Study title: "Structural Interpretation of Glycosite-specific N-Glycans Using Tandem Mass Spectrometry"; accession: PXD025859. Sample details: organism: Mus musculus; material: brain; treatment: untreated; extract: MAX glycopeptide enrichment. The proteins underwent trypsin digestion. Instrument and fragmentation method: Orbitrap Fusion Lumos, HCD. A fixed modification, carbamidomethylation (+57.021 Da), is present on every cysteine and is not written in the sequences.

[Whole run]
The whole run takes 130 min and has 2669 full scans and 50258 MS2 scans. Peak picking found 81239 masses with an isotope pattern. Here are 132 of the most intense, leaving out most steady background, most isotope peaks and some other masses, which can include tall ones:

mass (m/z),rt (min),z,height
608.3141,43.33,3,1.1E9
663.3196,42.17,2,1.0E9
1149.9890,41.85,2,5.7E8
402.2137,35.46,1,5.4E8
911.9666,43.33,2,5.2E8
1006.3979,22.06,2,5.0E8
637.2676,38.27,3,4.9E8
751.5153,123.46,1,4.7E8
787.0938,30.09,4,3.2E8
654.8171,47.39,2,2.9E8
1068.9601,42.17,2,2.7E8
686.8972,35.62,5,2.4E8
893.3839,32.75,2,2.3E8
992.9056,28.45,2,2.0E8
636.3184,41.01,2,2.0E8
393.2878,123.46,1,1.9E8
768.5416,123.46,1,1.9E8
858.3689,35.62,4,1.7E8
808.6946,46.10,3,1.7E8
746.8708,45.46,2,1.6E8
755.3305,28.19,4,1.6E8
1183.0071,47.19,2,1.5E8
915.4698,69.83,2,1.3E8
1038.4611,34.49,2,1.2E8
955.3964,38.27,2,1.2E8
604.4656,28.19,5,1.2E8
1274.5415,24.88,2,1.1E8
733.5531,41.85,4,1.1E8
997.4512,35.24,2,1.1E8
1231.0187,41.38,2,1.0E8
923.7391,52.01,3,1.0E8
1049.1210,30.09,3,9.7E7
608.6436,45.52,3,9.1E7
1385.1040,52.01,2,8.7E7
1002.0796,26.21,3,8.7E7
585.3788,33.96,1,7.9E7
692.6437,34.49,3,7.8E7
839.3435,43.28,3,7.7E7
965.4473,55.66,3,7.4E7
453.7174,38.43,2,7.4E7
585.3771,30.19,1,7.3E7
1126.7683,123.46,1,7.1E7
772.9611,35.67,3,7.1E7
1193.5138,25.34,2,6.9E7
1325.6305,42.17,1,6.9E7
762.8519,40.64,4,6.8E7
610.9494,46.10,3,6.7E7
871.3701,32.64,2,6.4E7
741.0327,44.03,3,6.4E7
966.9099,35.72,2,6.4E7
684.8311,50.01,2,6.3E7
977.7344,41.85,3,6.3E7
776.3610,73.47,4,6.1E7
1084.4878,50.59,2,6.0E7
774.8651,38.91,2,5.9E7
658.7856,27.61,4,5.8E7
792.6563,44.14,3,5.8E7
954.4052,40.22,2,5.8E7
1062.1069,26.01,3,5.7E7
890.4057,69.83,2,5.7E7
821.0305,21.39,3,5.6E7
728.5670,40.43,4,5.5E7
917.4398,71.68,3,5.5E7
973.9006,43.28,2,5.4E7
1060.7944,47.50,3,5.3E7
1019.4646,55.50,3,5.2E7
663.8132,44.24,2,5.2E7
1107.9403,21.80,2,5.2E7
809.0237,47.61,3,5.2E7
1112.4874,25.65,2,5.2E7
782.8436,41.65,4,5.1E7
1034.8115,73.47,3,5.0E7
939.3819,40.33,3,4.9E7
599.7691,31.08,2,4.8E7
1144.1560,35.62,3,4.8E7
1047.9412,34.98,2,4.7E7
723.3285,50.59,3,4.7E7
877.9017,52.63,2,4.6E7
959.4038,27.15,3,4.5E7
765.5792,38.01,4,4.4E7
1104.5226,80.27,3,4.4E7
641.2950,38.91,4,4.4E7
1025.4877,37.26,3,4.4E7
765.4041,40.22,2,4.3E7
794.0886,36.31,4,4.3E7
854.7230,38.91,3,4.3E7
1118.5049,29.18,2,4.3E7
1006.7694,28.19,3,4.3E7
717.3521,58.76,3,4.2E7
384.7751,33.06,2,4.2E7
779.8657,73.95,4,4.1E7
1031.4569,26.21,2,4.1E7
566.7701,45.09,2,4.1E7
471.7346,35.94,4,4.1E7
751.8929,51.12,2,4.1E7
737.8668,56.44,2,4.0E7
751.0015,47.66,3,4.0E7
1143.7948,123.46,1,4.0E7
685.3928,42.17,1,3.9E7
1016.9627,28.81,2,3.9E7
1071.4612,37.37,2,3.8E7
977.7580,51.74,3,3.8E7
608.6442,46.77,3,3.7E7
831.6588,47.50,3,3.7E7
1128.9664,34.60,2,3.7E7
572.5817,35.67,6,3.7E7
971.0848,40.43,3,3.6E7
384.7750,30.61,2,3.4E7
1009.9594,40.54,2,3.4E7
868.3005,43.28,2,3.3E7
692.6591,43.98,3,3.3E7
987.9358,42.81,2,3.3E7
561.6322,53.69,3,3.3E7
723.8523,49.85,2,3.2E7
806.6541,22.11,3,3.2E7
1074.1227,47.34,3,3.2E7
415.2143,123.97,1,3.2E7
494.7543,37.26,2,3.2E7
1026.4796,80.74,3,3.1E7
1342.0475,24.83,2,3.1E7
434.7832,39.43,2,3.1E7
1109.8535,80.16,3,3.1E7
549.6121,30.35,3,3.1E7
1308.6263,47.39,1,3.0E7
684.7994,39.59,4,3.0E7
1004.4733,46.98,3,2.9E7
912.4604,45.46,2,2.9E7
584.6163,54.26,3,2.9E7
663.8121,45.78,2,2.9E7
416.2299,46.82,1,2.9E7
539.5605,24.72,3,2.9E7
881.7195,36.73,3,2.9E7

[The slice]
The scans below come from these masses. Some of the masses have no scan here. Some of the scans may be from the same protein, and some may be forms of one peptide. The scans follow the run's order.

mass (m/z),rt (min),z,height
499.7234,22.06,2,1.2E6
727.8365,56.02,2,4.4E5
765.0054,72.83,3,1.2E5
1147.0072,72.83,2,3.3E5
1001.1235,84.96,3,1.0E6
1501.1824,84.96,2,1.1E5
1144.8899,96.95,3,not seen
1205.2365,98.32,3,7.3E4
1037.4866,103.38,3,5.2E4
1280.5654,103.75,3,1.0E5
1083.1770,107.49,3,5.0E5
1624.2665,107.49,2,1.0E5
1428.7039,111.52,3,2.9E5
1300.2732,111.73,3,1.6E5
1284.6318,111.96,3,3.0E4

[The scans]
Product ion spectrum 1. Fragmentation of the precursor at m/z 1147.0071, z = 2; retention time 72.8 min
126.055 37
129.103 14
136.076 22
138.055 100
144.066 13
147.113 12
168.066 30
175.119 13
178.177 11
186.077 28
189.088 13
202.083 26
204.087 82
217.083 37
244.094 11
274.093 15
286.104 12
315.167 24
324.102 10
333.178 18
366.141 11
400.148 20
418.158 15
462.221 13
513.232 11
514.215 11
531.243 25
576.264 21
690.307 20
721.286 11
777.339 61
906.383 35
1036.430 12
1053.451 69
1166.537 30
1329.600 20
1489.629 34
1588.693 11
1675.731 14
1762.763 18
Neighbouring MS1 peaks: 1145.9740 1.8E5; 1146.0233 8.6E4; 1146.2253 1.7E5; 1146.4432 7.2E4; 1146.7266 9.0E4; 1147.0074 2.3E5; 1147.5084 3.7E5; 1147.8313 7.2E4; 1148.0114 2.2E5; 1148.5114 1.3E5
Assignments:
- 147.11: y1+
- 333.18: y3+
- 462.22: y4+
- 576.26: y5+
- 690.31: y6+
- 777.34: y7+
- 906.38: y8+
- 1053.45: y9+
- 1166.54: y10+
- 1329.60: y11+
- 1489.63: y12+
- 1588.69: y13+
- 1675.73: y14+
- 1762.76: y15+
- 217.08: b2+
- 418.16: b4+
- 531.24: b5+
- 129.10: y1-H2O+
- 315.17: y3-H2O+
- 1036.43: y9-NH3+
- 286.10: b3-H2O+
- 400.15: b4-H2O+
- 513.23: b5-H2O+
- 514.22: b5-NH3+
- 189.09: a2+
- 202.08: int. SN
- 244.09: int. NE
- 324.10: int. CY
- 136.08: imm(Y)
First choice: SESNLSSVCYIFESNNEGEK (prob. 99%)
From: DCC-interacting protein 13-alpha (Appl1, Q8K3H0)

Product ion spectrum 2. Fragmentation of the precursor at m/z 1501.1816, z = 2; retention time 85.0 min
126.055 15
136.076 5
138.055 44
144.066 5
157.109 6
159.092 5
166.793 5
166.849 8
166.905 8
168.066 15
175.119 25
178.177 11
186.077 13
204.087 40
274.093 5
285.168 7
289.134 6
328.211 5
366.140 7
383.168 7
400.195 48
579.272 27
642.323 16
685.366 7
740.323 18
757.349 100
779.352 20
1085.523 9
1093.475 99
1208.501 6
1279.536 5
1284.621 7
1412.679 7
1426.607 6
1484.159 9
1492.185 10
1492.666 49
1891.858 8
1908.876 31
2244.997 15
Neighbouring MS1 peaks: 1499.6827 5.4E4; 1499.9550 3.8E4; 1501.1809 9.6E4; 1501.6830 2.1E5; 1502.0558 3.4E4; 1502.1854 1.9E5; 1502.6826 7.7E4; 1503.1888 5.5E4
Assignments:
- 175.12: y1+
- 579.27: y4+
- 779.35: y6+
- 1093.48: y9+
- 1208.50: y10+
- 1279.54: y11+
- 1426.61: y12+
- 2245.00: y19+
- 285.17: b2+
- 400.20: b3+
- 642.32: b5+
- 757.35: b6+
- 1085.52: b9+
- 1284.62: b11+
- 1412.68: b12+
- 1908.88: b16+
- 157.11: y1-H2O+
- 289.13: y2-NH3+
- 383.17: b3-NH3+
- 740.32: b6-NH3+
- 1891.86: b16-NH3+
- 1492.67: precursor-NH3++
- 136.08: imm(Y)
- 159.09: imm(W)
First choice: RQDLEDSLQAQQYFADANEAESWMR (prob. 99%)
From: Spectrin alpha chain, non-erythrocytic 1 (Sptan1, P16546)

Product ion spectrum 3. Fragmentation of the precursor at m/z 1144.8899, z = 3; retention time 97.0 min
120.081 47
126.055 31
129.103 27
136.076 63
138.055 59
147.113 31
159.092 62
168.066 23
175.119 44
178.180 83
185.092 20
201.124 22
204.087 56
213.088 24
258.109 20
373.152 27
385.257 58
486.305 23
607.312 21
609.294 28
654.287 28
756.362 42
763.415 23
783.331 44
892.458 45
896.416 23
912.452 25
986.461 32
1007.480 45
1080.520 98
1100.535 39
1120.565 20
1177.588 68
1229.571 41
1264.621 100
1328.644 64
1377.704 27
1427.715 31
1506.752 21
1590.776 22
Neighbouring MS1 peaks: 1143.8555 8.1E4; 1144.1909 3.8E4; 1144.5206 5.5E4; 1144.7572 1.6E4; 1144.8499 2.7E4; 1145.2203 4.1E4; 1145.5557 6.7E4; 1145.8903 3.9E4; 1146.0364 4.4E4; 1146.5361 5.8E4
Assignments:
- 175.12: y1+
- 385.26: y3+
- 486.31: y4+
- 763.42: y6+
- 892.46: y7+
- 1007.48: y8+
- 1120.57: y9+
- 1177.59: y10+
- 1264.62: y11+
- 1377.70: y12+
- 1506.75: y13+
- 1080.52: y19++
- 986.46: b8+
- 185.09: int. SP
- 201.12: int. IS
- 373.15: int. GWE
- 654.29: int. PPSGWE
- 136.08: imm(Y)
- 159.09: imm(W)
First choice: AQQTELEWISSPPSGWEEISGLDENYTPIR (prob. 90%)
From: Ephrin type-A receptor 7 (Epha7, Q61772)

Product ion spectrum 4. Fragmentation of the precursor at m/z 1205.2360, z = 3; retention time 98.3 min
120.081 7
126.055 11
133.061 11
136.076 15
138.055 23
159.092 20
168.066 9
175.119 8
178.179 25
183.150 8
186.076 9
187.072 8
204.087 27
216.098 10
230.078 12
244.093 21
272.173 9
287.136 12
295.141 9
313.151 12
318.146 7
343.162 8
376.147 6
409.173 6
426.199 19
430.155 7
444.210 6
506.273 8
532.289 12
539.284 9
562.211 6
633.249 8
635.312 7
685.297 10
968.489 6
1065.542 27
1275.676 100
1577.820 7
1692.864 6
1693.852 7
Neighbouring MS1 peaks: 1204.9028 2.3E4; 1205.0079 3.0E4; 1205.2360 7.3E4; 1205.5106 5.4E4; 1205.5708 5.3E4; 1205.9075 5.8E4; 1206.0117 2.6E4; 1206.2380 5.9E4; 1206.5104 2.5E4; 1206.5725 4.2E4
Assignments:
- 175.12: y1+
- 272.17: y2+
- 506.27: y4+
- 635.31: y5+
- 968.49: y8+
- 1065.54: y9+
- 1275.68: y11+
- 216.10: b2+
- 287.14: b3+
- 187.07: int. GE
- 244.09: int. EN
- 295.14: int. PSQ-H2O
- 313.15: int. PSQ
- 318.15: int. PGY
- 430.16: int. GENE
- 685.30: int. PSQWAD
- 136.08: imm(Y)
- 159.09: imm(W)
First choice: SQAWMSYAGENELPSQWADSVPLPGYIEAYPR selected as M+1 (prob. 75%); alternatively SQAWMSYAGEN[+0.9840]ELPSQWADSVPLPGYIEAYPR (prob. 10%); alternatively other (prob. 15%)
A deamidated peptide is hard to tell from a heavier isotope of the unmodified one.
From: RIKEN cDNA D430041D05 gene (D430041D05Rik, A0A2R8VKG2)

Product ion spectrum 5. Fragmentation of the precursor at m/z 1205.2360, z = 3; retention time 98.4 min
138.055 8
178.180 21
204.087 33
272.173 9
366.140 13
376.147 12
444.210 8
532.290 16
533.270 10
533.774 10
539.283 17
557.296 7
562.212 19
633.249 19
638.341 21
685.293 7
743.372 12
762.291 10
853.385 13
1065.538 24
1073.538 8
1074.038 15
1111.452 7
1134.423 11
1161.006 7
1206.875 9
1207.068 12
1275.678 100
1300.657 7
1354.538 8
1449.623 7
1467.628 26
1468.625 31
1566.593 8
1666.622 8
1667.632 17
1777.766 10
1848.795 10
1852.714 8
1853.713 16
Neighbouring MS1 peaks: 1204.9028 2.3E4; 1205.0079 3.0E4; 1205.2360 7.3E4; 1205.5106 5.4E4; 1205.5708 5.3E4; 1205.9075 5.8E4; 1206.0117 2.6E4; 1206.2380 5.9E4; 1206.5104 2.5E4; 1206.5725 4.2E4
Assignments:
- 272.17: y2+
- 1065.54: y9+
- 533.27: y9++
- 1275.68: y11+
- 638.34: y11++
- 1073.54: y19++
- 1111.45: b10+
- 1354.54: b12+
- 1467.63: b13+
- 1449.62: b13-H2O+
- 685.29: int. PSQWAD
- 533.77: y9++ isotope
- 1074.04: y19++ isotope
- 1468.63: b13+ isotope
First choice: SQAWMSYAGENELPSQWADSVPLPGYIEAYPR selected as M+1 (prob. 60%); alternatively other (prob. 40%)
From: RIKEN cDNA D430041D05 gene (D430041D05Rik, A0A2R8VKG2), if the peptide is right

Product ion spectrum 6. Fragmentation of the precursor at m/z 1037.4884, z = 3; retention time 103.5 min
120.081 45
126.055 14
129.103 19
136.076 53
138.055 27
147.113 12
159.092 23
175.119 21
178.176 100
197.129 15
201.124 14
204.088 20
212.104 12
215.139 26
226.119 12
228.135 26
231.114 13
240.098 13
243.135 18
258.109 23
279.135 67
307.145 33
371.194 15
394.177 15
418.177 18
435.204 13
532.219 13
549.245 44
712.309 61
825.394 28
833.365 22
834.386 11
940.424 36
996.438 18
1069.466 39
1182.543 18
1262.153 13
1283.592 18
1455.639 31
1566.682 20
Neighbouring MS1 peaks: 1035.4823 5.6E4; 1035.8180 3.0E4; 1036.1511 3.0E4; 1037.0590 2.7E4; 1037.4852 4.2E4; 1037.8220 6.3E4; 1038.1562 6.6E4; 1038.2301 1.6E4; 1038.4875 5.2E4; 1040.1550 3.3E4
Assignments:
- 147.11: y1+
- 307.15: y2+
- 435.20: y3+
- 549.25: y4+
- 712.31: y5+
- 825.39: y6+
- 940.42: y7+
- 1069.47: y8+
- 1182.54: y9+
- 1283.59: y10+
- 1455.64: y12+
- 243.14: b2+
- 371.19: b3+
- 833.37: b7+
- 996.44: b8+
- 129.10: y1-H2O+
- 418.18: y3-NH3+
- 532.22: y4-NH3+
- 1566.68: y13-NH3+
- 215.14: a2+
- 228.14: int. VQ
- 240.10: int. EQ-H2O
- 258.11: int. EQ
- 120.08: imm(F)
- 136.08: imm(Y)
First choice: LEQEFGEYFTAIVQGDTLEDIYNQCK (prob. 99%)
From: Disks large homolog 2 (Dlg2, Q91XM9)

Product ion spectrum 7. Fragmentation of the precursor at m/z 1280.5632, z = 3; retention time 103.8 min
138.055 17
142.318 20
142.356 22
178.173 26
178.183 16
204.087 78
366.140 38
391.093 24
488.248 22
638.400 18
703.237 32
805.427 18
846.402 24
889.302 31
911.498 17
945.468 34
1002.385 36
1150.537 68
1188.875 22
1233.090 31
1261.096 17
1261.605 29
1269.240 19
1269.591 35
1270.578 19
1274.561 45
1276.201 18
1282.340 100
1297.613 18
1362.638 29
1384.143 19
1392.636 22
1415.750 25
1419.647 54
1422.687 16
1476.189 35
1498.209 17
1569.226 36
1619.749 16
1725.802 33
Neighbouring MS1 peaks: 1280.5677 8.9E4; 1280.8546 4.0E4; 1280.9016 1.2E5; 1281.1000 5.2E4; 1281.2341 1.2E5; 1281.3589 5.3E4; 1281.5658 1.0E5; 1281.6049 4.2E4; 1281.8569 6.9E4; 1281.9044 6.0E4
Assignments:
- 911.50: y8+
- 805.43: y14++
- 1233.09: y21++
- 1297.61: y22++
- 1419.65: y24++
- 1476.19: y25++
- 1569.23: y27++
- 1619.75: y28++
- 1150.54: y30+++
- 1188.88: y31+++
- 391.09: b3+
- 703.24: b6+
- 889.30: b8+
- 1002.39: b9+
- 1274.56: precursor-H2O+++
First choice: DCDPNTGEIDEEGYEDEYVLEDLEVTVADHIQK (prob. 90%)
From: Coatomer subunit gamma-1 (Copg1, Q9QZE5)

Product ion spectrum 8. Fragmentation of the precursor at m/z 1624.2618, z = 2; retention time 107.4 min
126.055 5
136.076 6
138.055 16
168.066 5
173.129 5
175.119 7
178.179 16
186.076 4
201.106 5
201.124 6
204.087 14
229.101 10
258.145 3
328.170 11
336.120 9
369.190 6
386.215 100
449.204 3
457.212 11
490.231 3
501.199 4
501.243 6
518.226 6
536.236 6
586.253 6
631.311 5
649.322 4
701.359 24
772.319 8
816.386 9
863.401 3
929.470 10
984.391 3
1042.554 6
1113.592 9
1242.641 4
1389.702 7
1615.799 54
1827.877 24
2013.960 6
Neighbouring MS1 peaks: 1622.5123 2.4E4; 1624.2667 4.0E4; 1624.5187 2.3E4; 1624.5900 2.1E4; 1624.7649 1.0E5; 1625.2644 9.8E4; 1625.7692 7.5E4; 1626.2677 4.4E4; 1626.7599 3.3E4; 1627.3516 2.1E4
Assignments:
- 175.12: y1+
- 386.22: y3+
- 501.24: y4+
- 701.36: y6+
- 816.39: y7+
- 929.47: y8+
- 1042.55: y9+
- 1113.59: y10+
- 1242.64: y11+
- 1389.70: y12+
- 1615.80: y14+
- 1827.88: y16+
- 2013.96: y18+
- 201.12: b2+
- 258.15: b3+
- 536.24: b5+
- 649.32: b6+
- 369.19: y3-NH3+
- 518.23: b5-H2O+
- 631.31: b6-H2O+
- 173.13: a2+
- 201.11: int. PM-CO
- 229.10: int. PM
- 328.17: int. PMV
- 336.12: int. GYD
- 449.20: int. LGYD
- 457.21: int. DLPM
- 586.25: int. PMVEE
- 136.08: imm(Y)
First choice: SLGYDLPMVEEGEPDPEFEAILDTVDPNR (prob. 99%)
From: Spectrin alpha chain, non-erythrocytic 1 (Sptan1, P16546)

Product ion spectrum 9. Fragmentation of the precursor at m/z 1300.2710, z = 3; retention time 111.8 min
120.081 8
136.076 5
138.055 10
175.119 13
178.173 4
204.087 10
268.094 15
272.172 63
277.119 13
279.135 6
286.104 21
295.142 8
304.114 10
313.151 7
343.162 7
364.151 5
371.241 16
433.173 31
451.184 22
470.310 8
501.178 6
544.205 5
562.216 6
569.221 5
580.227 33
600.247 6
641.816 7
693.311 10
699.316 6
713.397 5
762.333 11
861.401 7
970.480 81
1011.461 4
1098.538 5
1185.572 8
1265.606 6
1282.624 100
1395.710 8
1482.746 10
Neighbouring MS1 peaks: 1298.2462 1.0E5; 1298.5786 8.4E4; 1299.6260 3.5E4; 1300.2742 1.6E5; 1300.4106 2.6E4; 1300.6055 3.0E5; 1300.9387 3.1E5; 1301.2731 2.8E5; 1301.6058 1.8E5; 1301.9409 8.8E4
Assignments:
- 175.12: y1+
- 272.17: y2+
- 371.24: y3+
- 470.31: y4+
- 713.40: y6+
- 970.48: y8+
- 1098.54: y9+
- 1185.57: y10+
- 1282.62: y11+
- 641.82: y11++
- 1395.71: y12+
- 1482.75: y13+
- 304.11: b3+
- 451.18: b4+
- 580.23: b5+
- 693.31: b6+
- 1265.61: y11-NH3+
- 286.10: b3-H2O+
- 433.17: b4-H2O+
- 562.22: b5-H2O+
- 762.33: b7-H2O+
- 861.40: b8-H2O+
- 277.12: int. FE
- 295.14: int. PSQ-H2O
- 313.15: int. PSQ
- 343.16: int. VQD
- 364.15: int. SFE
- 501.18: int. PCNE
- 600.25: int. PCNEV
- 699.32: int. PCNEVV
- 120.08: imm(F)
- 136.08: imm(Y)
First choice: [+42.0106]-SSSFELSVQDLNDLLSDGSGCYSLPSQPCNEVVPR (prob. 90%)
From: Dual specificity protein phosphatase 3 (Dusp3, Q9D7X3)

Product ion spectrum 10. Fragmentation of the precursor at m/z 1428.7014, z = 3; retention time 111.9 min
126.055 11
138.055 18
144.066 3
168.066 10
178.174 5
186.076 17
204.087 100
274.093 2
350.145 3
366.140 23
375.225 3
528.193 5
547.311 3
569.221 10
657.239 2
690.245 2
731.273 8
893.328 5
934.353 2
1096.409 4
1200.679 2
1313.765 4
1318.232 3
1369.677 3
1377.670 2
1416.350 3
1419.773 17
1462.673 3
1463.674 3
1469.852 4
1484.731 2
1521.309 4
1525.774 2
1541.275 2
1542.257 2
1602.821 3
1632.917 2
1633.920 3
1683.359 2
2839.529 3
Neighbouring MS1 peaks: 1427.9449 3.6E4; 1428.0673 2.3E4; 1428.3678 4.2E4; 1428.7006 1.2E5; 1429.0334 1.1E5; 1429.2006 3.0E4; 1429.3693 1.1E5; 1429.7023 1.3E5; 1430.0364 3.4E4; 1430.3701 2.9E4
Assignments:
- 375.23: y3+
- 547.31: y5+
- 1200.68: b11+
- 1313.77: b12+
- 1469.85: b14+
- 1632.92: b15+
- 138.06: ox HexNAc fragment
- 144.07: ox HexNAc fragment
- 168.07: ox HexNAc-2H2O
- 186.08: ox HexNAc-H2O
- 204.09: ox HexNAc
- 366.14: ox HexHexNAc
- 528.19: ox Hex2HexNAc
- 1318.23: Y0++
- 1419.77: Y1++
- 1521.31: Y2++
- 1683.36: Y4++
- 1633.92: b15+ isotope
First choice: LVYLPAVVMDVLGVYGVSNVTADLK, glycosylated (about 1648 Da of glycan, composition uncertain), taking the precursor as the M+1 isotope peak (prob. 90%)
From: RIKEN cDNA D430041D05 gene (D430041D05Rik, A0A2R8VKG2)

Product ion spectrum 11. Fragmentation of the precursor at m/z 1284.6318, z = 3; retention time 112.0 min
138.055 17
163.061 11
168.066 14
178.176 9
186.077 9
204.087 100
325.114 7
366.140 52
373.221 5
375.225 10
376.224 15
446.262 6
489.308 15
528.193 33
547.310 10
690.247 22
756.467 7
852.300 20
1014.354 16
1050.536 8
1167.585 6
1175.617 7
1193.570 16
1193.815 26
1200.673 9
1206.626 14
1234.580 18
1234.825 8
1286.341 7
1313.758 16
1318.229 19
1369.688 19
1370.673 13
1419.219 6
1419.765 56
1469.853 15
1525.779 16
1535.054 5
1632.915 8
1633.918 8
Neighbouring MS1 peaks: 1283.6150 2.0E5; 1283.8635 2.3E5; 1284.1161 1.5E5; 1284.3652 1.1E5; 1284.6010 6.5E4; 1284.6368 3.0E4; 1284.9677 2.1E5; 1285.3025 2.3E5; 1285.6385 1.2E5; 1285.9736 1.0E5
Assignments:
- 375.23: y3+
- 446.26: y4+
- 547.31: y5+
- 376.22: b3+
- 489.31: b4+
- 756.47: b7+
- 1200.67: b11+
- 1313.76: b12+
- 1469.85: b14+
- 1632.92: b15+
- 138.06: ox HexNAc fragment
- 168.07: ox HexNAc-2H2O
- 186.08: ox HexNAc-H2O
- 204.09: ox HexNAc
- 366.14: ox HexHexNAc
- 528.19: ox Hex2HexNAc
- 1318.23: Y0++
- 1419.77: Y1++
- 1633.92: b15+ isotope
First choice: LVYLPAVVMDVLGVYGVSNVTADLK, glycosylated (about 1216 Da of glycan, composition uncertain) (prob. 90%)
From: RIKEN cDNA D430041D05 gene (D430041D05Rik, A0A2R8VKG2)

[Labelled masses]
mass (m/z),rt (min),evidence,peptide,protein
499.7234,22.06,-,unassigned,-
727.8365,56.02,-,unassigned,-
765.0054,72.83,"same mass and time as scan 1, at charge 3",SESNLSSVCYIFESNNEGEK,Appl1
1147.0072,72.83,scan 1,SESNLSSVCYIFESNNEGEK,Appl1
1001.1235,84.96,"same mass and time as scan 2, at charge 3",RQDLEDSLQAQQYFADANEAESWMR,Sptan1
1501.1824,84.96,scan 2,RQDLEDSLQAQQYFADANEAESWMR,Sptan1
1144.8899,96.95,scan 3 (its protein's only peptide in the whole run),AQQTELEWISSPPSGWEEISGLDENYTPIR,Epha7 (rests on one peptide)
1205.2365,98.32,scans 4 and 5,SQAWMSYAGENELPSQWADSVPLPGYIEAYPR selected as M+1 (uncertain),RIKEN cDNA D430041D05 gene (A0A2R8VKG2)
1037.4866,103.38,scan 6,LEQEFGEYFTAIVQGDTLEDIYNQCK,Dlg2
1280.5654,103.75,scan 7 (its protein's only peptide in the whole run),DCDPNTGEIDEEGYEDEYVLEDLEVTVADHIQK,Copg1 (rests on one peptide)
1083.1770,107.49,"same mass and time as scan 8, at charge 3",SLGYDLPMVEEGEPDPEFEAILDTVDPNR,Sptan1
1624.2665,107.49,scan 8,SLGYDLPMVEEGEPDPEFEAILDTVDPNR,Sptan1
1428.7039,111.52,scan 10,"LVYLPAVVMDVLGVYGVSNVTADLK carrying about 1648 Da of N-glycan of unsettled composition, taking the precursor as the M+1 isotope peak",RIKEN cDNA D430041D05 gene (A0A2R8VKG2)
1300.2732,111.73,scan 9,[+42.0106]-SSSFELSVQDLNDLLSDGSGCYSLPSQPCNEVVPR,Dusp3
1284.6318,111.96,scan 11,"LVYLPAVVMDVLGVYGVSNVTADLK, glycosylated (about 1216 Da of glycan, composition uncertain)",RIKEN cDNA D430041D05 gene (A0A2R8VKG2)

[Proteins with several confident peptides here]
- Scans 2 and 8: 2 peptides of Spectrin alpha chain, non-erythrocytic 1 (Sptan1, P16546). These scans cover residues 883-907 and 2354-2382 of its 2472 residues.
- Scans 4, 10 and 11: 2 peptides of RIKEN cDNA D430041D05 gene (D430041D05Rik, A0A2R8VKG2). These scans cover residues 1142-1166 and 1987-2018 of its 2099 residues. Scan 5 may belong here too.